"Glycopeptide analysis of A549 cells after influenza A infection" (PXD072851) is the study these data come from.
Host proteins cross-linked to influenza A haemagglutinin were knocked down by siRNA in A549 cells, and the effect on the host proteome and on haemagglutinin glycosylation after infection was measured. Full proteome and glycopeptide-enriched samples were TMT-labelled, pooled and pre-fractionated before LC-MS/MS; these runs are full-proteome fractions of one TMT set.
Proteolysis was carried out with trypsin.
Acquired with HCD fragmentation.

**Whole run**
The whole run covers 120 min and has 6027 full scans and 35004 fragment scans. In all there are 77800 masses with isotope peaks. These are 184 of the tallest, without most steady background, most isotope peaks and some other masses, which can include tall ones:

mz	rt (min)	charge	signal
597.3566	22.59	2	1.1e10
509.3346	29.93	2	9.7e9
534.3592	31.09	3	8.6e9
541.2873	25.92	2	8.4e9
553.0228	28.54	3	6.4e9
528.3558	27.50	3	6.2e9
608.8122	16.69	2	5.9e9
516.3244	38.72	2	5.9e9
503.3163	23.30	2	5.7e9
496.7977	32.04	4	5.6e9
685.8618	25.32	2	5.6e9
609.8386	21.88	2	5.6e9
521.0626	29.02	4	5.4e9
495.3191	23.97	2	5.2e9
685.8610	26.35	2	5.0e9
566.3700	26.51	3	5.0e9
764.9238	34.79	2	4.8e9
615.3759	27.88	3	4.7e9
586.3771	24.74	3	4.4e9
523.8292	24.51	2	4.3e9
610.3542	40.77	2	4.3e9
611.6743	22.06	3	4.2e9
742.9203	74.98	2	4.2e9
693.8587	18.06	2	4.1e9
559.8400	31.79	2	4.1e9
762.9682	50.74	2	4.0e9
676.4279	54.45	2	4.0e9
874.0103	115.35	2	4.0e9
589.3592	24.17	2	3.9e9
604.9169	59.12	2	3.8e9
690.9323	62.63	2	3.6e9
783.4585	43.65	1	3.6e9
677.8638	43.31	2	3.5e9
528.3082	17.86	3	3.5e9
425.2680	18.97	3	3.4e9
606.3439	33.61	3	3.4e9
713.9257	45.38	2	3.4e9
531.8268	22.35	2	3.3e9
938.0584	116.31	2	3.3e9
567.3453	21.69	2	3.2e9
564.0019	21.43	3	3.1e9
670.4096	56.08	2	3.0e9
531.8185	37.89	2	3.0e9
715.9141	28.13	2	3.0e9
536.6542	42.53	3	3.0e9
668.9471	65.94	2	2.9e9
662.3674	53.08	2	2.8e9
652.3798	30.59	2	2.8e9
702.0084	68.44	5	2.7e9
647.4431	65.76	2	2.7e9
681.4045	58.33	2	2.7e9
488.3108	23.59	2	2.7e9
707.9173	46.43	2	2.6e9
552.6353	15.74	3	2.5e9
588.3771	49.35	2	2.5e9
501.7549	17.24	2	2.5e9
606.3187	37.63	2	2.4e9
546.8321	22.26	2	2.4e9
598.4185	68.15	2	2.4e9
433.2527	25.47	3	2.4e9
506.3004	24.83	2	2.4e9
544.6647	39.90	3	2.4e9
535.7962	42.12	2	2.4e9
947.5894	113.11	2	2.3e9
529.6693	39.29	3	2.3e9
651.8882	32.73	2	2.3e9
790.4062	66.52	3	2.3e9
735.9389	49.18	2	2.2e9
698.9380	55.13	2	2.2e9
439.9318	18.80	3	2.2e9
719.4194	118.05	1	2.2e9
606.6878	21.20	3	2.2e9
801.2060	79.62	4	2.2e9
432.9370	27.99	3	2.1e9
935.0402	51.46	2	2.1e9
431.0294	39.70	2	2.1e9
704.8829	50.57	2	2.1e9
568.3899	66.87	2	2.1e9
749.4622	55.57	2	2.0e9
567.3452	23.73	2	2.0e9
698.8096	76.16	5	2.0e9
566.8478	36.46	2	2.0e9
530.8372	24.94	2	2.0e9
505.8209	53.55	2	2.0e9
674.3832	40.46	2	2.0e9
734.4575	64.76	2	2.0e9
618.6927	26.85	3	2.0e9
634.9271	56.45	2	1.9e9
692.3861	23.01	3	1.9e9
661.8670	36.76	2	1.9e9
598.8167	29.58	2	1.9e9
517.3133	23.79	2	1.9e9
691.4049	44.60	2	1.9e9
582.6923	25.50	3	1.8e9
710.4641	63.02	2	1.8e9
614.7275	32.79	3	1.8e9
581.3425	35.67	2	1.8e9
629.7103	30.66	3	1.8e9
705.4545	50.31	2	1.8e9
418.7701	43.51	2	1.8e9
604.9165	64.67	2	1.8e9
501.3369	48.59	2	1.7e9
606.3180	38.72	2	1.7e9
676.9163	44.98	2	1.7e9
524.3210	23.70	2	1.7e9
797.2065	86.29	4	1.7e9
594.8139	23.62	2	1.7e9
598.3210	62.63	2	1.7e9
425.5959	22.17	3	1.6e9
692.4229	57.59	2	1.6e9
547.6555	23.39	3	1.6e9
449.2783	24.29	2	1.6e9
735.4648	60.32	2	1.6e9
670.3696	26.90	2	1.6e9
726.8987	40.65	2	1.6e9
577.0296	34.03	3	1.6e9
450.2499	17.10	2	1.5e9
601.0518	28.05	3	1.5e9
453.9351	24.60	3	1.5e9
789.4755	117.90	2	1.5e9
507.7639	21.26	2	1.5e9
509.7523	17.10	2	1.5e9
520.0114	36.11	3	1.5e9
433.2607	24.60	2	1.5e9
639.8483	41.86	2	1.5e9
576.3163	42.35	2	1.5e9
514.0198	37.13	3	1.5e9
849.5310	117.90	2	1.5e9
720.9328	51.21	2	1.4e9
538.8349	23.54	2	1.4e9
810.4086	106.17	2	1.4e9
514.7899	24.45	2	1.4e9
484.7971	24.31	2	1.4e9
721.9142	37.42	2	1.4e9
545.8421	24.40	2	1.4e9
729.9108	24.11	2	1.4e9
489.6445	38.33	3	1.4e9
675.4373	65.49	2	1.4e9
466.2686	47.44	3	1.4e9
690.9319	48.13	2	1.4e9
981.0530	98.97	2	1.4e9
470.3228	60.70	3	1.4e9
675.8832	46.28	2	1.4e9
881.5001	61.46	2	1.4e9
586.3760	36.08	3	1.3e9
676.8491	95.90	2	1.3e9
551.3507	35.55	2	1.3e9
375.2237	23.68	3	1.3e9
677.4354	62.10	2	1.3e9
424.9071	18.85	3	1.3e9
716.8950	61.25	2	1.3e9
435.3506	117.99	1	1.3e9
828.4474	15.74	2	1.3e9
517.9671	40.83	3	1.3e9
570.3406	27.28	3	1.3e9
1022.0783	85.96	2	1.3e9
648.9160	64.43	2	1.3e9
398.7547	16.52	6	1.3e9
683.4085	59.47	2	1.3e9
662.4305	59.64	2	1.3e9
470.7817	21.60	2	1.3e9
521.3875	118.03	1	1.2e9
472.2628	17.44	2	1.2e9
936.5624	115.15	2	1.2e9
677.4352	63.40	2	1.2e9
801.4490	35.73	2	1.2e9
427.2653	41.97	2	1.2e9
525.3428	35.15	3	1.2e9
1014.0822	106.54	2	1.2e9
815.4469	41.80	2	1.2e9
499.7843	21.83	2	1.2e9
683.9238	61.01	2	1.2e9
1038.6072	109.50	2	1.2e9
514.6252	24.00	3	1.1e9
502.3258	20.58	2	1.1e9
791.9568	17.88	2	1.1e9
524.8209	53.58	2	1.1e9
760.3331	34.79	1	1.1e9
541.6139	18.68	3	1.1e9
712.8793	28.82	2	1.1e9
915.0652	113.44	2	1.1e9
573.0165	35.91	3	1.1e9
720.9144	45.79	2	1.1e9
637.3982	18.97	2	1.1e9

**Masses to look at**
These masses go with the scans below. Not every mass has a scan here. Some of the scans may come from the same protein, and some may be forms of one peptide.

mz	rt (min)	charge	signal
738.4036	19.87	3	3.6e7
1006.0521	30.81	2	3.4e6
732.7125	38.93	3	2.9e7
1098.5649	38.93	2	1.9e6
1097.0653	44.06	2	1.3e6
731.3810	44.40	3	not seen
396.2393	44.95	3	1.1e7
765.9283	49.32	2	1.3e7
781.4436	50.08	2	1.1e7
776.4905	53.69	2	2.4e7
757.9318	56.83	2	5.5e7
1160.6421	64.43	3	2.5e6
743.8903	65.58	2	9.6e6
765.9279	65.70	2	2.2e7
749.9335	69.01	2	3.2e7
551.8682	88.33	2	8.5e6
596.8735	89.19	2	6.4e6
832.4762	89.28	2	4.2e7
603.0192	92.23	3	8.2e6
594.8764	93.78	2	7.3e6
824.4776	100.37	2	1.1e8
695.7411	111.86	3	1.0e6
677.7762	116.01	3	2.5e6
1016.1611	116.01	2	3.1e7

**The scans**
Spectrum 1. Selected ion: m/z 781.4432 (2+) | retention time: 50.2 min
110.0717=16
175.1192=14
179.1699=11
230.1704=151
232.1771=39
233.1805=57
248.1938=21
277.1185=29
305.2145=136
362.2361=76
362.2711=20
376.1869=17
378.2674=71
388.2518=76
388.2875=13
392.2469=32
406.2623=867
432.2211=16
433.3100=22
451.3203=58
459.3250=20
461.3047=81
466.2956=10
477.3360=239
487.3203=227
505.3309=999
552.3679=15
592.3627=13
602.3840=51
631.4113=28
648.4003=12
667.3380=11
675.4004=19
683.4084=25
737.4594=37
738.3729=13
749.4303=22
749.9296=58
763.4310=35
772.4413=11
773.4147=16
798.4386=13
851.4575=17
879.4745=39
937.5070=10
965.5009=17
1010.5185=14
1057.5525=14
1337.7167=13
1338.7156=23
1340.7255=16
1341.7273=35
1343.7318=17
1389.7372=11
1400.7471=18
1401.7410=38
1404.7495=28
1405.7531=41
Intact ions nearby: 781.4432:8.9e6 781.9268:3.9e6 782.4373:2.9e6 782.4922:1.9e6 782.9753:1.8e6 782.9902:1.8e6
Labelled peaks: 451.3203 [y1], 552.3679 [y2], 683.4084 [y3], 798.4386 [y4], 1057.5525 [y7], 392.2469 [b1], 505.3309 [b2], 592.3627 [b3], 879.4745 [b6], 1010.5185 [b7], 433.3100 [y1-H2O], 851.4575 [y5-H2O], 487.3203 [b2-H2O], 675.4004 [b4-H2O], 477.3360 [a2], 772.4413 [p-H2O²⁺], 305.2145 [cleaved tag]
Sequence: (tmtpro)-SLSTADMTK(tmtpro)
Estimated confidence: 99%
Other possibilities: none close
From: Cytosol aminopeptidase (LAP3, P28838)

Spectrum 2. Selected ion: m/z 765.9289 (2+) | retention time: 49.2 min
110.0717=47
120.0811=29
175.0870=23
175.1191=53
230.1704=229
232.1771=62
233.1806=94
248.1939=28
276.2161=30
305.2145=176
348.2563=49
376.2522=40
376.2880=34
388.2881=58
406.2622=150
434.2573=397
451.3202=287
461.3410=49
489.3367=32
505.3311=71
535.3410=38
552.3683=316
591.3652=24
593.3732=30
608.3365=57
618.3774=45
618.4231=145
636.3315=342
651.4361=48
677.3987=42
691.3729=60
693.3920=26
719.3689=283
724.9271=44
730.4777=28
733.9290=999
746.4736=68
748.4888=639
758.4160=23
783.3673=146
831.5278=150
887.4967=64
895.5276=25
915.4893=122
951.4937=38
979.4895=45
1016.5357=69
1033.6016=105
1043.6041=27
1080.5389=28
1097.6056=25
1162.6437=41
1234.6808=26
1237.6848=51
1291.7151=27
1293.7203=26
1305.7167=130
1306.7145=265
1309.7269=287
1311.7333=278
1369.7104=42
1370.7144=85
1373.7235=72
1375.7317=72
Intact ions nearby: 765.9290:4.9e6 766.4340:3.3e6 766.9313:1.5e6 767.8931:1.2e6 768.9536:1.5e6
Labelled peaks: 451.3202 [y1], 552.3683 [y2], 651.4361 [y3], 748.4888 [y4], 895.5276 [y5], 1097.6056 [y6], 434.2573 [b1], 636.3315 [b2], 783.3673 [b3], 979.4895 [b5], 1080.5389 [b6], 535.3410 [y2-NH3], 730.4777 [y4-H2O], 831.5278 [y5-CH4SO], 1033.6016 [y6-CH4SO], 719.3689 [b3-CH4SO], 915.4893 [b5-CH4SO], 1016.5357 [b6-CH4SO], 406.2622 [a1], 608.3365 [a2], 951.4937 [a5], 733.9290 [p-CH4SO²⁺], 305.2145 [cleaved tag]
Sequence: (tmtpro)-EW(ox)M(ox)PVTK(tmtpro)
Estimated confidence: 90%
Other possibilities: none close
From: Small ribosomal subunit protein uS5 (RPS2, P15880)

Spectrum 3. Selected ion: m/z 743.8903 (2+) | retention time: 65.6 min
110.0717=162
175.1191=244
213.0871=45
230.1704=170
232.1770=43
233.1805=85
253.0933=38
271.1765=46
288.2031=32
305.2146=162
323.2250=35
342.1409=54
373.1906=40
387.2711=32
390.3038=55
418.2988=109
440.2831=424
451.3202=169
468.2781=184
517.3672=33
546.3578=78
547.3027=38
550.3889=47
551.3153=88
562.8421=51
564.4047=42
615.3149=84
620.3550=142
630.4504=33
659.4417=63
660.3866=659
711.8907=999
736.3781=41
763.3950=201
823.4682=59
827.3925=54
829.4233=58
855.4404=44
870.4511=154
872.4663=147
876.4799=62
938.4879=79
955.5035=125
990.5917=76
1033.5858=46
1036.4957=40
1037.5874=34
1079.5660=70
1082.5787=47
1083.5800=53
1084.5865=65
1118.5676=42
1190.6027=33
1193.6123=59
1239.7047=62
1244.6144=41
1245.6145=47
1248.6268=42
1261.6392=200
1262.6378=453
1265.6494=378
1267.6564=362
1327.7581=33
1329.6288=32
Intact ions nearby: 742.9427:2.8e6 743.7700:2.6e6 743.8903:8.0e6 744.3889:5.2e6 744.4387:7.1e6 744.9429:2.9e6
Labelled peaks: 175.1191 [y1], 288.2031 [y2], 387.2711 [y3], 547.3027 [y4], 660.3866 [y5], 872.4663 [y7], 468.2781 [b1], 615.3149 [b2], 827.3925 [b4], 271.1765 [y2-NH3], 855.4404 [y7-NH3], 955.5035 [y8-CH4SO], 551.3153 [b2-CH4SO], 763.3950 [b4-CH4SO], 876.4799 [b5-CH4SO], 440.2831 [a1], 711.8907 [p-CH4SO²⁺], 373.1906 [int(IC(cam)V)], 305.2146 [cleaved tag]
Sequence: (tmtpro)-YM(ox)PDIC(cam)VIR
Estimated confidence: 99%
Other possibilities: none close
From: Ubiquitin carboxyl-terminal hydrolase 9X (USP9X, Q93008) (or a close relative)

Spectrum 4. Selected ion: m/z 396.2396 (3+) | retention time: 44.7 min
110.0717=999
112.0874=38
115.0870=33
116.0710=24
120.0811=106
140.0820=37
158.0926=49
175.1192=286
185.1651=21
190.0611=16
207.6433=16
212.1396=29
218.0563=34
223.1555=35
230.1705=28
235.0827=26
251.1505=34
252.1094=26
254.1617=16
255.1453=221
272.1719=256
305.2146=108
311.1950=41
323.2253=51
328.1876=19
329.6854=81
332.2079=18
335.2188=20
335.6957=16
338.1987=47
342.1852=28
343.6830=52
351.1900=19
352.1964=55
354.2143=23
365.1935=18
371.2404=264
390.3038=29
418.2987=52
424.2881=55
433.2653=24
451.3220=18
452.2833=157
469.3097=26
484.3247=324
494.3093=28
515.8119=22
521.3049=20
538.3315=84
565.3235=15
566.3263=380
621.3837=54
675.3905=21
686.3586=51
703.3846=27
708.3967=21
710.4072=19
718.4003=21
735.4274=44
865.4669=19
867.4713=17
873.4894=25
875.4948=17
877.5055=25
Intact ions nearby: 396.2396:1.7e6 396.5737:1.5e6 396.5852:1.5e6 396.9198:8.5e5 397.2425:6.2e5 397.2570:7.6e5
Labelled peaks: 175.1192 [y1], 272.1719 [y2], 371.2404 [y3], 484.3247 [y4], 621.3837 [y5], 311.1950 [y5²⁺], 735.4274 [y6], 452.2833 [b1], 566.3263 [b2], 703.3846 [b3], 352.1964 [b3²⁺], 158.0926 [y1-NH3], 254.1617 [y2-H2O], 255.1453 [y2-NH3], 354.2143 [y3-NH3], 718.4003 [y6-NH3], 686.3586 [b3-NH3], 343.6830 [b3-NH3²⁺], 424.2881 [a1], 538.3315 [a2], 675.3905 [a3], 223.1555 [int(HL-CO)], 251.1505 [int(HL)], 252.1094 [int(NH)], 365.1935 [int(NHL)], 110.0717 [imm(H)], 112.0874 [imm(R-NH3)], 120.0811 [imm(F)], 305.2146 [cleaved tag]
Sequence: (tmtpro)-FNHLVPR
Estimated confidence: 99%
Other possibilities: none close
From: Protein farnesyltransferase subunit beta (FNTB, P49356)

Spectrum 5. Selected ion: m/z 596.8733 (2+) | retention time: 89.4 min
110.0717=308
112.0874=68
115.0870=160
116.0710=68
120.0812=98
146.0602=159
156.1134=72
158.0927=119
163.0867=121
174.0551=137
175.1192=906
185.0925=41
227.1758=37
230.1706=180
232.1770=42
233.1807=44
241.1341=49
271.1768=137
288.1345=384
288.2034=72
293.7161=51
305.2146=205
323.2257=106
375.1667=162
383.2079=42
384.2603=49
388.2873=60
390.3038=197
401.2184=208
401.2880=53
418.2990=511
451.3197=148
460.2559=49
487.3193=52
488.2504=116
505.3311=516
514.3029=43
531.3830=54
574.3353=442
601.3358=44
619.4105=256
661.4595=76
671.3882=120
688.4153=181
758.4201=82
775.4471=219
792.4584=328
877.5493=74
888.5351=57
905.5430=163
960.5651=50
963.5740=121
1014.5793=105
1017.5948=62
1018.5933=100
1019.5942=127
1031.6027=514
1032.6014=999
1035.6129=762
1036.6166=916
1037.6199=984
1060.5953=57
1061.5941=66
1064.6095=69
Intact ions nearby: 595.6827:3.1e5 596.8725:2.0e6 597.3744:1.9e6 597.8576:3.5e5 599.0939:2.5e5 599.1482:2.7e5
Labelled peaks: 175.1192 [y1], 288.2034 [y2], 401.2880 [y3], 688.4153 [y5], 775.4471 [y6], 418.2990 [b1], 505.3311 [b2], 792.4584 [b4], 905.5430 [b5], 158.0927 [y1-NH3], 271.1768 [y2-NH3], 384.2603 [y3-NH3], 574.3353 [y4-NH3], 671.3882 [y5-NH3], 758.4201 [y6-NH3], 487.3193 [b2-H2O], 390.3038 [a1], 877.5493 [a5], 375.1667 [int(SPW(kyn))], 401.2184 [int(PW(kyn)L)], 488.2504 [int(SPW(kyn)L)], 514.3029 [int(PW(kyn)LL)], 112.0874 [imm(R-NH3)], 305.2146 [cleaved tag]
Sequence: (tmtpro)-ISPW(kyn)LLR
Estimated confidence: 90%
Other possibilities: none close
From: DNA-directed RNA polymerase II subunit RPB1 (POLR2A, P24928)

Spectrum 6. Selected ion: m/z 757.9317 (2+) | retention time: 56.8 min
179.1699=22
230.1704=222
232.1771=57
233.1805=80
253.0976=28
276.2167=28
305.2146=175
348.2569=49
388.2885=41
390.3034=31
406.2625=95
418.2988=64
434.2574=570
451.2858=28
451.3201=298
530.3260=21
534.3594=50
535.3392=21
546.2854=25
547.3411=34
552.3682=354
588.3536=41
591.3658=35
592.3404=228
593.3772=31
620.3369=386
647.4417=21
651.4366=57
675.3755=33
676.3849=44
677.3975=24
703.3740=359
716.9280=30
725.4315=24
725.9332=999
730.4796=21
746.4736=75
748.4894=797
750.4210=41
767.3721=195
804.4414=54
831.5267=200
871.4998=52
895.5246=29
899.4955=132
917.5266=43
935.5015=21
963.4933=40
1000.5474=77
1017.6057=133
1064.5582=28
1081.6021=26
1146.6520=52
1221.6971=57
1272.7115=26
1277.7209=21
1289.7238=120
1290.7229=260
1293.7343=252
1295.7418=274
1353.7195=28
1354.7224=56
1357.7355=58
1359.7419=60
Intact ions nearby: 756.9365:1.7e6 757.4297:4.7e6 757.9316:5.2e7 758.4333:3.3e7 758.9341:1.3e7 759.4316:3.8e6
Compared with scan 2, this peptide measures about 15.99 Da lighter. Recurring here: scan 2's b1, y1, y2, y3, y4 and y5. Moved by the same mass: that scan's b2 to 620.3369, b3 to 767.3721, b5 to 963.4933, y6 to 1081.6021.
Labelled peaks: 451.3201 [y1], 552.3682 [y2], 651.4366 [y3], 748.4894 [y4], 895.5246 [y5], 1081.6021 [y6], 434.2574 [b1], 620.3369 [b2], 767.3721 [b3], 963.4933 [b5], 534.3594 [y2-H2O], 535.3392 [y2-NH3], 730.4796 [y4-H2O], 831.5267 [y5-CH4SO], 1017.6057 [y6-CH4SO], 703.3740 [b3-CH4SO], 899.4955 [b5-CH4SO], 1000.5474 [b6-CH4SO], 406.2625 [a1], 592.3404 [a2], 935.5015 [a5], 725.9332 [p-CH4SO²⁺], 305.2146 [cleaved tag]
Sequence: (tmtpro)-EWM(ox)PVTK(tmtpro)
Estimated confidence: 99%
Other possibilities: none close
From: Small ribosomal subunit protein uS5 (RPS2, P15880)

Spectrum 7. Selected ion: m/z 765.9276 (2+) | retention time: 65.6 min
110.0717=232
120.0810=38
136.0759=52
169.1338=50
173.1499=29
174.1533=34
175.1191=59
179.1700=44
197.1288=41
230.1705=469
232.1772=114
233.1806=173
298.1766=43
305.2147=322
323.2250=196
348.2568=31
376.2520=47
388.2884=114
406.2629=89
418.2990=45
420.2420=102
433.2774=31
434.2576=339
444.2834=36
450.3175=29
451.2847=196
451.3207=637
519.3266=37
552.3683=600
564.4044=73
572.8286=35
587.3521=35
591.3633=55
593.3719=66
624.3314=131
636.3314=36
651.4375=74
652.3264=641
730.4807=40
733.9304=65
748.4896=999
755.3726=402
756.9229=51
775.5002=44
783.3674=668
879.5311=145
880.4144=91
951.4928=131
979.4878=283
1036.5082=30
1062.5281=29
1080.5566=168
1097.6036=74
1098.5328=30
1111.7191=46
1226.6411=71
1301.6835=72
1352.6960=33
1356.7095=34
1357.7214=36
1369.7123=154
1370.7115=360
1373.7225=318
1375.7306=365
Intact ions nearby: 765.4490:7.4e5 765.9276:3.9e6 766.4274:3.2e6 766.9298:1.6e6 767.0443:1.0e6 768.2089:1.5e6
The same precursor as scan 2, but 16 min later. A modification may sit on another residue here, which would move the fragments between the two sites. The peaks in common include scan 2's b1, b3, b5, y1, y2, y3, y4 and y6.
Labelled peaks: 451.3207 [y1], 552.3683 [y2], 651.4375 [y3], 748.4896 [y4], 879.5311 [y5], 1097.6036 [y6], 434.2576 [b1], 652.3264 [b2], 783.3674 [b3], 880.4144 [b4], 979.4878 [b5], 730.4807 [y4-H2O], 1062.5281 [b6-H2O], 406.2629 [a1], 624.3314 [a2], 755.3726 [a3], 951.4928 [a5], 756.9229 [p-H2O²⁺], 169.1338 [int(PV-CO)], 197.1288 [int(PV)], 298.1766 [int(PVT)], 305.2147 [cleaved tag]
Sequence: (tmtpro)-EW(diox)MPVTK(tmtpro)
Estimated confidence: 90%
Other possibilities: none close
From: Small ribosomal subunit protein uS5 (RPS2, P15880)

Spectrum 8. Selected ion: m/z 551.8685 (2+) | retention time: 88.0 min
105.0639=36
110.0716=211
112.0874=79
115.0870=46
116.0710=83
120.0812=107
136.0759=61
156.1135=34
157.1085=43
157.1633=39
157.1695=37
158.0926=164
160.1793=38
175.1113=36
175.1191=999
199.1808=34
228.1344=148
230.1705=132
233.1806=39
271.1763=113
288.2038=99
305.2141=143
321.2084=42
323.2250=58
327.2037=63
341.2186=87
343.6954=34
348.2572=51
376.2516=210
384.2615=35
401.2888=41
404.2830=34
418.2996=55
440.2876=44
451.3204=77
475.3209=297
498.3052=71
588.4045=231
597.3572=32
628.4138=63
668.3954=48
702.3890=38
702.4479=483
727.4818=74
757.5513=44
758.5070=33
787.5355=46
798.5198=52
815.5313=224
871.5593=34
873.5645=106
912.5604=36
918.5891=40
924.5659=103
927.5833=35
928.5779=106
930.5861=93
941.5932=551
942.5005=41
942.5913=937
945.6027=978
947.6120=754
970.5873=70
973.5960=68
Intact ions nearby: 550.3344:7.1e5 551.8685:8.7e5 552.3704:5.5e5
Labelled peaks: 175.1191 [y1], 288.2038 [y2], 401.2888 [y3], 628.4138 [y5], 727.4818 [y6], 376.2516 [b1], 475.3209 [b2], 588.4045 [b3], 702.4479 [b4], 815.5313 [b5], 157.1085 [y1-H2O], 158.0926 [y1-NH3], 271.1763 [y2-NH3], 384.2615 [y3-NH3], 498.3052 [y4-NH3], 348.2572 [a1], 787.5355 [a5], 327.2037 [int(VLN)], 341.2186 [int(LNL)], 440.2876 [int(VLNL)], 112.0874 [imm(R-NH3)], 305.2141 [cleaved tag]
Sequence: (tmtpro)-AVLNLLR
Estimated confidence: 98%
Other possibilities: none close
From: Ubiquitin carboxyl-terminal hydrolase 9X (USP9X, Q93008)

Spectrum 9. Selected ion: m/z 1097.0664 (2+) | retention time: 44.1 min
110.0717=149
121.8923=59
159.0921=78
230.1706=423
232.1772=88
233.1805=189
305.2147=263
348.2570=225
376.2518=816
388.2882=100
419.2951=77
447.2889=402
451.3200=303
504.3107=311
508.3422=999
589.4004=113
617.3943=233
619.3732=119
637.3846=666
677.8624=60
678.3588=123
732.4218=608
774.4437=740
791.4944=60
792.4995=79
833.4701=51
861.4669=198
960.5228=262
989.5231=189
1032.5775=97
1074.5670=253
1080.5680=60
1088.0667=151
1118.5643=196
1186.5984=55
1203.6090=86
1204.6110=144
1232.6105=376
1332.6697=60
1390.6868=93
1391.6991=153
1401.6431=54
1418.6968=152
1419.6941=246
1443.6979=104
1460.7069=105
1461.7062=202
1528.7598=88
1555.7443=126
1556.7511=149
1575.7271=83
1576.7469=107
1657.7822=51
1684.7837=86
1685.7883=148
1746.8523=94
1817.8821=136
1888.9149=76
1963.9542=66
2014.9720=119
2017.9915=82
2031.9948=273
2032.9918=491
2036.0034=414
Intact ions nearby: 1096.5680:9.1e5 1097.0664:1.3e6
Labelled peaks: 451.3200 [y1], 508.3422 [y2], 637.3846 [y3], 774.4437 [y4], 960.5228 [y5], 1074.5670 [y6], 1203.6090 [y7], 1460.7069 [y9], 1575.7271 [y10], 376.2518 [b1], 447.2889 [b2], 504.3107 [b3], 617.3943 [b4], 732.4218 [b5], 861.4669 [b6], 989.5231 [b7], 1118.5643 [b8], 1232.6105 [b9], 1418.6968 [b10], 1555.7443 [b11], 1684.7837 [b12], 619.3732 [y3-H2O], 348.2570 [a1], 419.2951 [a2], 589.4004 [a4], 833.4701 [a6], 1204.6110 [a9], 1390.6868 [a10], 110.0717 [imm(H)], 159.0921 [imm(W)], 305.2147 [cleaved tag], 1391.6991 [a10+i], 1419.6941 [b10+i], 1461.7062 [y9+i], 1556.7511 [b11+i], 1685.7883 [b12+i]
Sequence: (tmtpro)-AAGIDEQENWHEGK(tmtpro) as its M+1 isotope
Estimated confidence: 99%
Other possibilities: none close
From: Cytosol aminopeptidase (LAP3, P28838)

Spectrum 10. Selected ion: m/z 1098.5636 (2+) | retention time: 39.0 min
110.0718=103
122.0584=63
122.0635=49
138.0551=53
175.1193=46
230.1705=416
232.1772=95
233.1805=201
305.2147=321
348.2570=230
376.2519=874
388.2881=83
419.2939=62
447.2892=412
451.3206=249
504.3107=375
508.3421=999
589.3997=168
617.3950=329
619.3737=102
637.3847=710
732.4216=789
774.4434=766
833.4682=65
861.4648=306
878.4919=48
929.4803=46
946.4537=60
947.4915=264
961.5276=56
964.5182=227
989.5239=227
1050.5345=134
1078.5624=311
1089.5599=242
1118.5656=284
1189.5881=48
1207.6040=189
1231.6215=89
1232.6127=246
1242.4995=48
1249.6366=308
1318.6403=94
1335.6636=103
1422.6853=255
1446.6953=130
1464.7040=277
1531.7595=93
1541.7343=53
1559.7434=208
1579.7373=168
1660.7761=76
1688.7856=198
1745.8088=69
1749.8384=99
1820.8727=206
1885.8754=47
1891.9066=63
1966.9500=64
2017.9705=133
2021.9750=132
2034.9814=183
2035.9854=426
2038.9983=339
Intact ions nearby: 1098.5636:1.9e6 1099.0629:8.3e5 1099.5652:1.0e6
Labelled peaks: 451.3206 [y1], 508.3421 [y2], 637.3847 [y3], 774.4434 [y4], 964.5182 [y5], 1078.5624 [y6], 1207.6040 [y7], 1335.6636 [y8], 1464.7040 [y9], 1579.7373 [y10], 1749.8384 [y12], 1820.8727 [y13], 376.2519 [b1], 447.2892 [b2], 504.3107 [b3], 617.3950 [b4], 732.4216 [b5], 861.4648 [b6], 989.5239 [b7], 1118.5656 [b8], 1232.6127 [b9], 1422.6853 [b10], 1559.7434 [b11], 1688.7856 [b12], 1745.8088 [b13], 619.3737 [y3-H2O], 947.4915 [y5-NH3], 1189.5881 [y7-H2O], 1318.6403 [y8-NH3], 1446.6953 [y9-H2O], 1541.7343 [b11-H2O], 348.2570 [a1], 419.2939 [a2], 589.3997 [a4], 833.4682 [a6], 961.5276 [a7], 1089.5599 [p-H2O²⁺], 110.0718 [imm(H)], 305.2147 [cleaved tag]
Sequence: (tmtpro)-AAGIDEQENW(kyn)HEGK(tmtpro)
Estimated confidence: 90%
Other possibilities: none close
From: Cytosol aminopeptidase (LAP3, P28838)

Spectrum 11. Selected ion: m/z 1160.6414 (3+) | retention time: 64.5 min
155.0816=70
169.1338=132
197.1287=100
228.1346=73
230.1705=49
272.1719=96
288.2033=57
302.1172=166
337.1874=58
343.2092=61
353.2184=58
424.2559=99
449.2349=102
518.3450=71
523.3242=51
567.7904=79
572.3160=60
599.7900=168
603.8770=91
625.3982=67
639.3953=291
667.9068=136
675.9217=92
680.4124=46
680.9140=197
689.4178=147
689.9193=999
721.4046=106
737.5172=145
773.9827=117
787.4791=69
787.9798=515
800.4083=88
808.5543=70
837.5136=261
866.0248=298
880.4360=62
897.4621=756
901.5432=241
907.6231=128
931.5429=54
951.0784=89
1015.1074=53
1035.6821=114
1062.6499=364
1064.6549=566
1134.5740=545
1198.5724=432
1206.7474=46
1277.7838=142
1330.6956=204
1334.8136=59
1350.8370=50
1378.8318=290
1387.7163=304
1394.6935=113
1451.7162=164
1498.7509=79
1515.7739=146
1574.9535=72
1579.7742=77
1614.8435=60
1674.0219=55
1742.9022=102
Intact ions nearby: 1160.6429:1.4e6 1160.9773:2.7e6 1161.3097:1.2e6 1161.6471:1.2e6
Labelled peaks: 272.1719 [y2], 343.2092 [y3], 572.3160 [y5], 800.4083 [y7], 897.4621 [y8], 449.2349 [y8²⁺], 1198.5724 [y11], 599.7900 [y11²⁺], 1394.6935 [y13], 1451.7162 [y14], 1579.7742 [y15], 737.5172 [b1], 808.5543 [b2], 907.6231 [b3], 1035.6821 [b4], 518.3450 [b4²⁺], 1206.7474 [b7], 603.8770 [b7²⁺], 1277.7838 [b8], 639.3953 [b8²⁺], 1378.8318 [b9], 689.9193 [b9²⁺], 1574.9535 [b11], 787.9798 [b11²⁺], 1674.0219 [b12], 837.5136 [b12²⁺], 866.0248 [b13²⁺], 901.5432 [b14²⁺], 951.0784 [b15²⁺], 1015.1074 [b16²⁺], 880.4360 [y8-NH3], 1134.5740 [y11-CH4SO], 567.7904 [y11-CH4SO²⁺], 1330.6956 [y13-CH4SO], 1387.7163 [y14-CH4SO], 1515.7739 [y15-CH4SO], 1614.8435 [y16-CH4SO], 1742.9022 [y18-CH4SO], 680.9140 [b9-H2O²⁺], 1350.8370 [a9], 155.0816 [int(GP)], 169.1338 [int(PV-CO)], 197.1287 [int(PV)], 228.1346 [int(VQ)], 302.1172 [int(PGM(ox))], 353.2184 [int(PVVG)], 424.2559 [int(PVVGA)], 523.3242 [int(PVVGAV)]
Sequence: (tmtpro)-K(tmtpro)AVQGGGATPVVGAVQGPVPGM(ox)PPMTQAPR
Estimated confidence: 98%
Other possibilities: none close
From: U1 small nuclear ribonucleoprotein A (SNRPA, P09012)

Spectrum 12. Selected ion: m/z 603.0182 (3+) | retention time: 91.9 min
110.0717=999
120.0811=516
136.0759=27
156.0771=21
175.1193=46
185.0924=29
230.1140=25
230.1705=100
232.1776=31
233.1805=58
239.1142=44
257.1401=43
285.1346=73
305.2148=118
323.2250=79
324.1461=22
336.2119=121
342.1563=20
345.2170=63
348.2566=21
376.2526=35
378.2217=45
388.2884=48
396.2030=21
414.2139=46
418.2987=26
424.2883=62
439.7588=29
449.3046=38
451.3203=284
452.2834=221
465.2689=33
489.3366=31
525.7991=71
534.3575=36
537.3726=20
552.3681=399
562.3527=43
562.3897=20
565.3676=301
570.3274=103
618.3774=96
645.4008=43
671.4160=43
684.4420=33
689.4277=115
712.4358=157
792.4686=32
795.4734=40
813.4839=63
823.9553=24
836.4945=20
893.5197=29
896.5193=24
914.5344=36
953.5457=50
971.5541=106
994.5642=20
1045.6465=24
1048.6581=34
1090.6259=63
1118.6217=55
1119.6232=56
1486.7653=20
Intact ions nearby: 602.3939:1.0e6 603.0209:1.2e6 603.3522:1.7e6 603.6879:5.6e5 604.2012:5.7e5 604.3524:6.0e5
Labelled peaks: 451.3203 [y1], 552.3681 [y2], 689.4277 [y3], 345.2170 [y3²⁺], 836.4945 [y4], 893.5197 [y5], 994.5642 [y6], 452.2834 [b1], 565.3676 [b2], 712.4358 [b3], 813.4839 [b4], 914.5344 [b5], 971.5541 [b6], 1118.6217 [b7], 534.3575 [y2-H2O], 671.4160 [y3-H2O], 336.2119 [y3-H2O²⁺], 795.4734 [b4-H2O], 896.5193 [b5-H2O], 953.5457 [b6-H2O], 424.2883 [a1], 537.3726 [a2], 684.4420 [a3], 1090.6259 [a7], 239.1142 [int(HT)], 257.1401 [int(FH-CO)], 285.1346 [int(FH)], 342.1563 [int(GFH)], 110.0717 [imm(H)], 120.0811 [imm(F)], 305.2148 [cleaved tag], 1119.6232 [b7+i]
Sequence: (tmtpro)-FLFTTGFHTK(tmtpro)
Estimated confidence: 99%
Other possibilities: none close
From: Ubiquitin carboxyl-terminal hydrolase 9X (USP9X, Q93008) (or a close relative)

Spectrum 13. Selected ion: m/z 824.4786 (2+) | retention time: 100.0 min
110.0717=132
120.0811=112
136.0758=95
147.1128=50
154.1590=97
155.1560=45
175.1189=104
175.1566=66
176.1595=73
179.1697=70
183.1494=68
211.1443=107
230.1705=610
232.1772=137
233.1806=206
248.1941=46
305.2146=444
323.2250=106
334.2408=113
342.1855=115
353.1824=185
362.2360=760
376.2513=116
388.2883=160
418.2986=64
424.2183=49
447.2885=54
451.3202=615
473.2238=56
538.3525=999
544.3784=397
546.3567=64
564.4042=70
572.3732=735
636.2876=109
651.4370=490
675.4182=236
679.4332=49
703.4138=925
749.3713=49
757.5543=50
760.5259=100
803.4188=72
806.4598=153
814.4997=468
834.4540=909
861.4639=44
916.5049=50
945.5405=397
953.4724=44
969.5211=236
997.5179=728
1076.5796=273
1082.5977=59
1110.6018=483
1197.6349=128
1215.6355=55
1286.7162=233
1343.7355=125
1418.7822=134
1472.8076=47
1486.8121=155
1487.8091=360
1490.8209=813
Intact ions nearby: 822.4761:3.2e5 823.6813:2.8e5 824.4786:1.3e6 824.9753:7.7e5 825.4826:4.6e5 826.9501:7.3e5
Labelled peaks: 451.3202 [y1], 538.3525 [y2], 651.4370 [y3], 814.4997 [y4], 945.5405 [y5], 1076.5796 [y6], 1286.7162 [y8], 362.2360 [b1], 572.3732 [b3], 703.4138 [b4], 834.4540 [b5], 997.5179 [b6], 1110.6018 [b7], 1197.6349 [b8], 334.2408 [a1], 544.3784 [a3], 675.4182 [a4], 806.4598 [a5], 969.5211 [a6], 183.1494 [int(PL-CO)], 211.1443 [int(PL)], 342.1855 [int(PLM)], 473.2238 [int(PLMM)], 636.2876 [int(PLMMY)], 749.3713 [int(PLMMYI)], 136.0758 [imm(Y)], 305.2146 [cleaved tag]
Sequence: (tmtpro)-GPLMMYISK(tmtpro)
Estimated confidence: 99%
Other possibilities: none close
From: Elongation factor 2 (EEF2, P13639)

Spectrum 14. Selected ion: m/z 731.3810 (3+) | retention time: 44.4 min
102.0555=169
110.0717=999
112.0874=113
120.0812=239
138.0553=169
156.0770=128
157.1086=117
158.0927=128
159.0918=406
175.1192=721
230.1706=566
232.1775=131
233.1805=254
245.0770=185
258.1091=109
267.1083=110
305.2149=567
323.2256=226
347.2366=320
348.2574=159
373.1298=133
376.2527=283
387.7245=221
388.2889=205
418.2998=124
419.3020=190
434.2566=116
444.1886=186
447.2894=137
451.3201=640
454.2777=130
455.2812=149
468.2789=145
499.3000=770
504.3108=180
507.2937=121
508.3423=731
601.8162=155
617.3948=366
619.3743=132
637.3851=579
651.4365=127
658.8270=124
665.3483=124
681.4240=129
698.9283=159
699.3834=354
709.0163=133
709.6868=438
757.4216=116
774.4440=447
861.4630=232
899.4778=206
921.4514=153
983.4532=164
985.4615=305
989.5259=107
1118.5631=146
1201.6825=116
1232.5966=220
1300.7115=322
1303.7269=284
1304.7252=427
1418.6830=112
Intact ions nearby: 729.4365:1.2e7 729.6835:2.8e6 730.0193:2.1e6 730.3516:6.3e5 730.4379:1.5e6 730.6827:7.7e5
Relative to scan 10, the neutral mass is about 3.99 Da lighter. The peaks in common include that scan's b4, b6, b7, b8, y1, y2, y3 and y4. Shifted by that mass: that scan's b10 to 1418.6830.
Labelled peaks: 451.3201 [y1], 508.3423 [y2], 637.3851 [y3], 774.4440 [y4], 387.7245 [y4²⁺], 376.2527 [b1], 447.2894 [b2], 504.3108 [b3], 617.3948 [b4], 861.4630 [b6], 989.5259 [b7], 1118.5631 [b8], 1418.6830 [b10], 619.3743 [y3-H2O], 757.4216 [y4-NH3], 348.2574 [a1], 102.0555 [imm(E)], 110.0717 [imm(H)], 159.0918 [imm(W)], 305.2149 [cleaved tag]
Sequence: (tmtpro)-AAGIDEQENWHEGK(tmtpro)
Estimated confidence: 99%
Other possibilities: none close
From: Cytosol aminopeptidase (LAP3, P28838)

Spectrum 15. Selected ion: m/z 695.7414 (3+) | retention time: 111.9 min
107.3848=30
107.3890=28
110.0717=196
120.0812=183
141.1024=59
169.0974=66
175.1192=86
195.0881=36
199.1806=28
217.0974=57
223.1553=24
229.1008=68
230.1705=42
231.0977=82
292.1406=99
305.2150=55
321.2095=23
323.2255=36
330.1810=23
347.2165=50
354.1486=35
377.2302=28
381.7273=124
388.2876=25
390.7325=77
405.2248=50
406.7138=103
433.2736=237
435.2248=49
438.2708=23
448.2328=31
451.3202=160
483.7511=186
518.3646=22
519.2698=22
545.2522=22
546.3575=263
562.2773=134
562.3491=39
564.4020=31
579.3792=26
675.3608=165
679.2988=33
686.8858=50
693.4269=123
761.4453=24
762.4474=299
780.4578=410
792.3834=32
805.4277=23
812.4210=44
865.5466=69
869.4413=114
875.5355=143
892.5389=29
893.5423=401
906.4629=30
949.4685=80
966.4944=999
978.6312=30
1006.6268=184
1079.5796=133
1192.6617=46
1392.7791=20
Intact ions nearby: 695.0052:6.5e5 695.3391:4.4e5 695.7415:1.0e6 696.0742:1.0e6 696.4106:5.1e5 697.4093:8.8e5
Labelled peaks: 175.1192 [y1], 448.2328 [y3], 562.2773 [y4], 675.3608 [y5], 812.4210 [y6], 406.7138 [y6²⁺], 869.4413 [y7], 435.2248 [y7²⁺], 966.4944 [y8], 483.7511 [y8²⁺], 1079.5796 [y9], 1192.6617 [y10], 1392.7791 [y12], 433.2736 [b1], 546.3575 [b2], 693.4269 [b3], 780.4578 [b4], 893.5423 [b5], 1006.6268 [b6], 545.2522 [y4-NH3], 949.4685 [y8-NH3], 762.4474 [b4-H2O], 875.5355 [b5-H2O], 518.3646 [a2], 865.5466 [a5], 978.6312 [a6], 195.0881 [int(GH)], 292.1406 [int(PGH)], 405.2248 [int(IPGH)], 519.2698 [int(PGHIN)], 679.2988 [int(PGHINC(cam))], 110.0717 [imm(H)], 120.0812 [imm(F)], 305.2150 [cleaved tag]
Sequence: (tmtpro)-QIFSLIIPGHINC(cam)IR
Estimated confidence: 99%
Other possibilities: none close
From: DNA-directed RNA polymerase II subunit RPB1 (POLR2A, P24928)

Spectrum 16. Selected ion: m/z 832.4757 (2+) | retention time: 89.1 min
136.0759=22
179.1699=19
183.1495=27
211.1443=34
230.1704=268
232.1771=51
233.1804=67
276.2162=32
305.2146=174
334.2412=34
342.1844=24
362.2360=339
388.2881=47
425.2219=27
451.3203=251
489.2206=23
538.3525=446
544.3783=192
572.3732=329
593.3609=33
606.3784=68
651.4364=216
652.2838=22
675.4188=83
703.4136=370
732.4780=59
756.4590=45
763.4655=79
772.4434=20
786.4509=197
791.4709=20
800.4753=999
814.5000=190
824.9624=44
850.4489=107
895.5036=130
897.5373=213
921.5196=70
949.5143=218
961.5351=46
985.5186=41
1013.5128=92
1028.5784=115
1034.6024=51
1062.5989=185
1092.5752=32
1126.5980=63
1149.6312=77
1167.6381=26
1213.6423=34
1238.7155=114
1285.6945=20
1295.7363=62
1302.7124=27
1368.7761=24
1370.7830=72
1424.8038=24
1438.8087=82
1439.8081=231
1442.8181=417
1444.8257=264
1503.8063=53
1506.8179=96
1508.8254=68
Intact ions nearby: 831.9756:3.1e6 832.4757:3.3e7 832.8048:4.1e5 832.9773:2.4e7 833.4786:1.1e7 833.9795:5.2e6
Compared with scan 13, the neutral mass is about 15.99 Da heavier. Shared peaks include scan 13's b1, b3, b4, y1, y2, y3 and y4. Moved by the same mass: scan 13's b5 to 850.4489, b6 to 1013.5128, b7 to 1126.5980, y5 to 961.5351, y6 to 1092.5752.
Labelled peaks: 451.3203 [y1], 538.3525 [y2], 651.4364 [y3], 814.5000 [y4], 961.5351 [y5], 1092.5752 [y6], 1302.7124 [y8], 362.2360 [b1], 572.3732 [b3], 703.4136 [b4], 850.4489 [b5], 1013.5128 [b6], 1126.5980 [b7], 897.5373 [y5-CH4SO], 1028.5784 [y6-CH4SO], 1238.7155 [y8-CH4SO], 1285.6945 [y8-NH3], 786.4509 [b5-CH4SO], 949.5143 [b6-CH4SO], 1062.5989 [b7-CH4SO], 1149.6312 [b8-CH4SO], 334.2412 [a1], 544.3783 [a3], 675.4188 [a4], 985.5186 [a6], 800.4753 [p-CH4SO²⁺], 342.1844 [int(PLM)], 489.2206 [int(PLMM(ox))], 652.2838 [int(PLMM(ox)Y)], 136.0759 [imm(Y)], 305.2146 [cleaved tag]
Sequence: (tmtpro)-GPLMM(ox)YISK(tmtpro)
Estimated confidence: 99%
Other possibilities: none close
From: Elongation factor 2 (EEF2, P13639)

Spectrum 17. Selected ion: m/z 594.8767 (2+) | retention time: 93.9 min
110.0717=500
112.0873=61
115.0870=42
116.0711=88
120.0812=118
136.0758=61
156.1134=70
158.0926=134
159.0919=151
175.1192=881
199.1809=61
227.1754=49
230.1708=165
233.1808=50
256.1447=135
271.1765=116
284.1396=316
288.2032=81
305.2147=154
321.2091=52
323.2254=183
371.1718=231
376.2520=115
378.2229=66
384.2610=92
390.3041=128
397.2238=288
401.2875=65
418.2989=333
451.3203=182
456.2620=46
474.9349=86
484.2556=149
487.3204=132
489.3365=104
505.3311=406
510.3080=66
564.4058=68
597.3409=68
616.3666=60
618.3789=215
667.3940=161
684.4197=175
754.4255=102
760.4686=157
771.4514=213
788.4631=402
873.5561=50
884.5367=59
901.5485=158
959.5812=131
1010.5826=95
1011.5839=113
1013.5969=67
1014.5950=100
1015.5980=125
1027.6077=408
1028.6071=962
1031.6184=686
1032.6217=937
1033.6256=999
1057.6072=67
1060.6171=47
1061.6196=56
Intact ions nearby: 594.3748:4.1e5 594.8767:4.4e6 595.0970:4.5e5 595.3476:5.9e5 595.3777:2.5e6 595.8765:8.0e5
Compared with scan 5, the neutral mass is about 3.99 Da lighter. Shared peaks include scan 5's b1, b2, y1, y2 and y3. Moved by the same mass: that scan's b4 to 788.4631, b5 to 901.5485, y5 to 684.4197, y6 to 771.4514.
Labelled peaks: 175.1192 [y1], 288.2032 [y2], 401.2875 [y3], 684.4197 [y5], 771.4514 [y6], 418.2989 [b1], 505.3311 [b2], 788.4631 [b4], 901.5485 [b5], 158.0926 [y1-NH3], 271.1765 [y2-NH3], 384.2610 [y3-NH3], 667.3940 [y5-NH3], 754.4255 [y6-NH3], 487.3204 [b2-H2O], 390.3041 [a1], 760.4686 [a4], 873.5561 [a5], 371.1718 [int(SPW)], 397.2238 [int(PWL)], 484.2556 [int(SPWL)], 510.3080 [int(PWLL)], 112.0873 [imm(R-NH3)], 159.0919 [imm(W)], 305.2147 [cleaved tag]
Sequence: (tmtpro)-ISPWLLR
Estimated confidence: 98%
Other possibilities: none close
From: DNA-directed RNA polymerase II subunit RPB1 (POLR2A, P24928)

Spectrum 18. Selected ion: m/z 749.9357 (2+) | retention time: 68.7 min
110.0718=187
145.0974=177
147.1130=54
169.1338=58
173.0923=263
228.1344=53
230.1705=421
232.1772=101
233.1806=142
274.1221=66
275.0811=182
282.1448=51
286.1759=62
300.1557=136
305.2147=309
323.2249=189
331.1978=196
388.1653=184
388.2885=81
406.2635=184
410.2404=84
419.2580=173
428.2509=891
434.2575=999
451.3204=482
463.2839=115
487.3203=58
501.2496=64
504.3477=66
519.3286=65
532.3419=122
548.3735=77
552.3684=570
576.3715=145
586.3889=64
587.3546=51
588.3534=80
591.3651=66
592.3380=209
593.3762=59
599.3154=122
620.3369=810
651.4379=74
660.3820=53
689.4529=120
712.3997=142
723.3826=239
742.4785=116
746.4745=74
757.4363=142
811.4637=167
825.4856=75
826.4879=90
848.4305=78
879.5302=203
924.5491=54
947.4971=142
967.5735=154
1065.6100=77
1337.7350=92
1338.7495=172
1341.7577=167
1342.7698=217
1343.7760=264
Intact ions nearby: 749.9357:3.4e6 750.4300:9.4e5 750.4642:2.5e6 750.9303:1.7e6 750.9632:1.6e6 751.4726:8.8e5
Against scan 6, this peptide measures about 15.99 Da lighter. The peaks in common include scan 6's b1, b2, y1, y2 and y3. Moved by the same mass: that scan's b5 to 947.4971, y5 to 879.5302, y6 to 1065.6100.
Labelled peaks: 451.3204 [y1], 552.3684 [y2], 651.4379 [y3], 879.5302 [y5], 1065.6100 [y6], 434.2575 [b1], 620.3369 [b2], 848.4305 [b4], 947.4971 [b5], 406.2635 [a1], 592.3380 [a2], 723.3826 [a3], 305.2147 [cleaved tag]
Sequence: (tmtpro)-EWMPVTK(tmtpro)
Estimated confidence: 95%
Other possibilities: none close
From: Small ribosomal subunit protein uS5 (RPS2, P15880)

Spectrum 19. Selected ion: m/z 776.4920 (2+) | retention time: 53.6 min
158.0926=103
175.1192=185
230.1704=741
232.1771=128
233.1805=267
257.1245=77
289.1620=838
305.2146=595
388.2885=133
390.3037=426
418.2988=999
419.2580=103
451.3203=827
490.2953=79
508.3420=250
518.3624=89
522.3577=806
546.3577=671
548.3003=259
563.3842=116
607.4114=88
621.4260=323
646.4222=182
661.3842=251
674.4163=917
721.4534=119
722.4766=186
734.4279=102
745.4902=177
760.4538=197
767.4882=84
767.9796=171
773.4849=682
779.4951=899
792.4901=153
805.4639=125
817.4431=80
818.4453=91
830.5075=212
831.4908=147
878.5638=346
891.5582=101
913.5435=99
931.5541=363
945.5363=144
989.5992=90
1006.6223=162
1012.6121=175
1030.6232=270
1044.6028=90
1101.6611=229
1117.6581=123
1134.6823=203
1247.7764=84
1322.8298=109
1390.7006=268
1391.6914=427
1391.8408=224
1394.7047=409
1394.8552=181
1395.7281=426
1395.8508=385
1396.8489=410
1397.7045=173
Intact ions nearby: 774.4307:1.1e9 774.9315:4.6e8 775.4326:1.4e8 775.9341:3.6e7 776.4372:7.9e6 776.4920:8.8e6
Labelled peaks: 451.3203 [y1], 522.3577 [y2], 621.4260 [y3], 722.4766 [y4], 779.4951 [y5], 878.5638 [y6], 1006.6223 [y7], 1134.6823 [y8], 418.2988 [b1], 546.3577 [b2], 674.4163 [b3], 773.4849 [b4], 830.5075 [b5], 931.5541 [b6], 1030.6232 [b7], 1101.6611 [b8], 989.5992 [y7-NH3], 1117.6581 [y8-NH3], 913.5435 [b6-H2O], 1012.6121 [b7-H2O], 390.3037 [a1], 518.3624 [a2], 646.4222 [a3], 745.4902 [a4], 767.4882 [p-H2O²⁺], 767.9796 [p-NH3²⁺], 257.1245 [int(QQ)], 305.2146 [cleaved tag]
Sequence: (tmtpro)-LQQVGTVAK(tmtpro)
Estimated confidence: 99%
Other possibilities: none close
From: Mitochondrial amidoxime reducing component 2 (MTARC2, Q969Z3)

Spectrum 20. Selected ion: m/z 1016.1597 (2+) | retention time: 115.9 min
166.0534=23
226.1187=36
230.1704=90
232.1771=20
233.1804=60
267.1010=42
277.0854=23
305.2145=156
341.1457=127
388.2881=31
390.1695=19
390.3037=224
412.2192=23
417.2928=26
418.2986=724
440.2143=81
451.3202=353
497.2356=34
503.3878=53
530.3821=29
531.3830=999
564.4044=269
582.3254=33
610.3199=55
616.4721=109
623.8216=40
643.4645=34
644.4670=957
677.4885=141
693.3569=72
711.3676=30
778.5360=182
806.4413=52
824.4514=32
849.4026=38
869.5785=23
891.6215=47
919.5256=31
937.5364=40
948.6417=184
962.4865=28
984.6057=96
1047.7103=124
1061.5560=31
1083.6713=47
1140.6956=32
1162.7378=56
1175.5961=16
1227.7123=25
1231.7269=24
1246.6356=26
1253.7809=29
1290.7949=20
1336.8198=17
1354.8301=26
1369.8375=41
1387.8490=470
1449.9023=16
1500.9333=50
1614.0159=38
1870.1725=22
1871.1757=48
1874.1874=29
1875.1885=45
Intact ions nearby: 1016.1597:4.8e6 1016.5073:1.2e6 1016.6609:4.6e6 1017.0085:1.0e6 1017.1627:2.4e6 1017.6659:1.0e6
Labelled peaks: 451.3202 [y1], 564.4044 [y2], 677.4885 [y3], 778.5360 [y4], 891.6215 [y5], 948.6417 [y6], 1047.7103 [y7], 1162.7378 [y8], 1290.7949 [y9], 1387.8490 [y10], 1500.9333 [y11], 1614.0159 [y12], 418.2986 [b1], 531.3830 [b2], 644.4670 [b3], 869.5785 [b5], 984.6057 [b6], 1083.6713 [b7], 1140.6956 [b8], 1253.7809 [b9], 1354.8301 [b10], 1369.8375 [y10-H2O], 1336.8198 [b10-H2O], 1449.9023 [b11-H2O], 390.3037 [a1], 503.3878 [a2], 616.4721 [a3], 226.1187 [int(PQ)], 341.1457 [int(PQD)], 440.2143 [int(PQDV)], 497.2356 [int(PQDVG)], 610.3199 [int(PQDVGL)], 305.2145 [cleaved tag]
Sequence: (tmtpro)-IIIPQDVGLTILK(tmtpro)
Estimated confidence: 99%
Other possibilities: none close
From: Heat shock 70 kDa protein 12A (HSPA12A, O43301)

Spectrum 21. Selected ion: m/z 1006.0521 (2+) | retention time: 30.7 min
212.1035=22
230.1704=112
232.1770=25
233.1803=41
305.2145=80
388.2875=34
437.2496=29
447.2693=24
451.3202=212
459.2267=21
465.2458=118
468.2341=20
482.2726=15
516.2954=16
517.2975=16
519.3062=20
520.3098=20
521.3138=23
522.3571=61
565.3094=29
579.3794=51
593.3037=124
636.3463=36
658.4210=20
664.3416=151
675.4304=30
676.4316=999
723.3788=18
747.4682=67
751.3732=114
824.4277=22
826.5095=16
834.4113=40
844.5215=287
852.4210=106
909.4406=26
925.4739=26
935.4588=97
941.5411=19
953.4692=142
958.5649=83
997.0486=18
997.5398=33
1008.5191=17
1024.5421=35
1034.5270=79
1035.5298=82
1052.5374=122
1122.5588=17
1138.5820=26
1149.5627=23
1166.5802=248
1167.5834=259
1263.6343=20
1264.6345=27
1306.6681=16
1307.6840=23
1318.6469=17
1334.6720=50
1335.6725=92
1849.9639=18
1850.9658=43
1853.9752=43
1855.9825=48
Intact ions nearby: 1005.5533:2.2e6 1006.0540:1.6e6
Labelled peaks: -
Sequence: none found

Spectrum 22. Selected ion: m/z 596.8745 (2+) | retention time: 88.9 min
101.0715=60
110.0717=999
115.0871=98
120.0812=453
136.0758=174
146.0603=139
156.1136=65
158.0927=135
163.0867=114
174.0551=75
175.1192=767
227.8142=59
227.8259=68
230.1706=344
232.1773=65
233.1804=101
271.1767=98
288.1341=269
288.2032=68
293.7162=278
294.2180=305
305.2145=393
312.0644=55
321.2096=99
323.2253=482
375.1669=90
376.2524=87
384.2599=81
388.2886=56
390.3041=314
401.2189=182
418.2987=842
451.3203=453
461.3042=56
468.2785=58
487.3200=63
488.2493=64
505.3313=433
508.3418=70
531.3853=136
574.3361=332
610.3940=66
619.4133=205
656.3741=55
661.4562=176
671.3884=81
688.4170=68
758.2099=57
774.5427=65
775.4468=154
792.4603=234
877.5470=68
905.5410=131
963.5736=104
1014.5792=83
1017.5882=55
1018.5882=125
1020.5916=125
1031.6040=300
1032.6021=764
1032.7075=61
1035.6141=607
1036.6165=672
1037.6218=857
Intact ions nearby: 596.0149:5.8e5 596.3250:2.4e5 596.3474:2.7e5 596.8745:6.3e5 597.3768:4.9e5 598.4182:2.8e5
Same precursor as scan 5. Recurring here: scan 5's b1, b2, b4, b5, y1, y2, y5 and y6.
Labelled peaks: 175.1192 [y1], 288.2032 [y2], 688.4170 [y5], 775.4468 [y6], 418.2987 [b1], 505.3313 [b2], 792.4603 [b4], 905.5410 [b5], 158.0927 [y1-NH3], 271.1767 [y2-NH3], 384.2599 [y3-NH3], 574.3361 [y4-NH3], 671.3884 [y5-NH3], 487.3200 [b2-H2O], 390.3041 [a1], 877.5470 [a5], 375.1669 [int(SPW(kyn))], 401.2189 [int(PW(kyn)L)], 488.2493 [int(SPW(kyn)L)], 305.2145 [cleaved tag]
Sequence: (tmtpro)-ISPW(kyn)LLR
Estimated confidence: 90%
Other possibilities: none close
From: DNA-directed RNA polymerase II subunit RPB1 (POLR2A, P24928)

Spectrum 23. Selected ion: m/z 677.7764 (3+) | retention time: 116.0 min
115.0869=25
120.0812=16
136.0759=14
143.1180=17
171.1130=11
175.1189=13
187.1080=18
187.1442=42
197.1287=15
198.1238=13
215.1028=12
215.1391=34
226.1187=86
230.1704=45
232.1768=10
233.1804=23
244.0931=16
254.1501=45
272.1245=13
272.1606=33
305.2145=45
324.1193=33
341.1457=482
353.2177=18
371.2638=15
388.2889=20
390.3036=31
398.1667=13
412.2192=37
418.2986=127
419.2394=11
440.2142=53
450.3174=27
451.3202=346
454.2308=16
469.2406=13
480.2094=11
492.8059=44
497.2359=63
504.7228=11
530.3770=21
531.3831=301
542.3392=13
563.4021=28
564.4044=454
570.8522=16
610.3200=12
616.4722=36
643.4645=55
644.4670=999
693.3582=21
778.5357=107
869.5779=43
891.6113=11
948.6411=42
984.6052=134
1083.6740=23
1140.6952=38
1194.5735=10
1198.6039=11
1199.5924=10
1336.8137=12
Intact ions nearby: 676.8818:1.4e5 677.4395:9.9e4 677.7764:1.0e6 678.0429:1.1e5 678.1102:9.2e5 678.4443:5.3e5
The same neutral mass as scan 20, in a different charge state and at about the same time. The peaks in common include scan 20's b5, b6, b7, b8, y1, y2, y4 and y6.
Labelled peaks: 451.3202 [y1], 564.4044 [y2], 778.5357 [y4], 948.6411 [y6], 418.2986 [b1], 531.3831 [b2], 644.4670 [b3], 869.5779 [b5], 984.6052 [b6], 1083.6740 [b7], 1140.6952 [b8], 1336.8137 [b10-H2O], 390.3036 [a1], 616.4722 [a3], 143.1180 [int(GL-CO)], 171.1130 [int(GL)], 187.1080 [int(DV-CO)], 187.1442 [int(LT-CO)], 197.1287 [int(LT-H2O)], 198.1238 [int(PQ-CO)], 215.1028 [int(DV)], 215.1391 [int(LT)], 226.1187 [int(PQ)], 244.0931 [int(QD)], 254.1501 [int(GLT-H2O)], 272.1245 [int(DVG)], 272.1606 [int(GLT)], 341.1457 [int(PQD)], 440.2142 [int(PQDV)], 454.2308 [int(IPQD)], 497.2359 [int(PQDVG)], 610.3200 [int(PQDVGL)], 305.2145 [cleaved tag]
Sequence: (tmtpro)-IIIPQDVGLTILK(tmtpro)
Estimated confidence: 99%
Other possibilities: none close
From: Heat shock 70 kDa protein 12A (HSPA12A, O43301)

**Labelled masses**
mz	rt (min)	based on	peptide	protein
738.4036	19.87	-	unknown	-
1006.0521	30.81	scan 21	unknown	-
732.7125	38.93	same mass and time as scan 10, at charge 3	(tmtpro)-AAGIDEQENW(kyn)HEGK(tmtpro)	LAP3
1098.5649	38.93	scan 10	(tmtpro)-AAGIDEQENW(kyn)HEGK(tmtpro)	LAP3
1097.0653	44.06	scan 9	(tmtpro)-AAGIDEQENWHEGK(tmtpro) as its M+1 isotope	LAP3
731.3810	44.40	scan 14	(tmtpro)-AAGIDEQENWHEGK(tmtpro)	LAP3
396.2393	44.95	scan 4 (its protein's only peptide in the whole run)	(tmtpro)-FNHLVPR	FNTB (rests on one peptide)
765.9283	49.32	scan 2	(tmtpro)-EW(ox)M(ox)PVTK(tmtpro)	RPS2
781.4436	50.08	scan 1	(tmtpro)-SLSTADMTK(tmtpro)	LAP3
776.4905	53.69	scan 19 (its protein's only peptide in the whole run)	(tmtpro)-LQQVGTVAK(tmtpro)	MTARC2 (rests on one peptide)
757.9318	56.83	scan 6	(tmtpro)-EWM(ox)PVTK(tmtpro)	RPS2
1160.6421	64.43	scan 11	(tmtpro)-K(tmtpro)AVQGGGATPVVGAVQGPVPGM(ox)PPMTQAPR	SNRPA
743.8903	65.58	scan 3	(tmtpro)-YM(ox)PDIC(cam)VIR	USP9X (or a close relative)
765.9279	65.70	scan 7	(tmtpro)-EW(diox)MPVTK(tmtpro)	RPS2
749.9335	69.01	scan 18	(tmtpro)-EWMPVTK(tmtpro)	RPS2
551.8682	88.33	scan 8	(tmtpro)-AVLNLLR	USP9X
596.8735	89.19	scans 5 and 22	(tmtpro)-ISPW(kyn)LLR	POLR2A
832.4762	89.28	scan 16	(tmtpro)-GPLMM(ox)YISK(tmtpro)	EEF2
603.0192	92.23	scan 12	(tmtpro)-FLFTTGFHTK(tmtpro)	USP9X (or a close relative)
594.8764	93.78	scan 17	(tmtpro)-ISPWLLR	POLR2A
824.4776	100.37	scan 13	(tmtpro)-GPLMMYISK(tmtpro)	EEF2
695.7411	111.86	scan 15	(tmtpro)-QIFSLIIPGHINC(cam)IR	POLR2A
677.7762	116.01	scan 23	(tmtpro)-IIIPQDVGLTILK(tmtpro)	HSPA12A
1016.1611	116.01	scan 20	(tmtpro)-IIIPQDVGLTILK(tmtpro)	HSPA12A

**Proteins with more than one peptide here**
- Scans 1, 9, 10 and 14: 2 peptides of Cytosol aminopeptidase (LAP3, P28838). These scans cover residues 26-34 and 105-118 of its 519 residues.
- Scans 3, 8 and 12: 3 peptides of Ubiquitin carboxyl-terminal hydrolase 9X (USP9X, Q93008). These scans cover residues 1232-1240, 2051-2060 and 2159-2165 of its 2554 residues. 2 of the peptides could also come from a close relative.
- Scans 5, 15, 17 and 22: 2 peptides of DNA-directed RNA polymerase II subunit RPB1 (POLR2A, P24928). These scans cover residues 590-604 and 1207-1213 of its 1970 residues.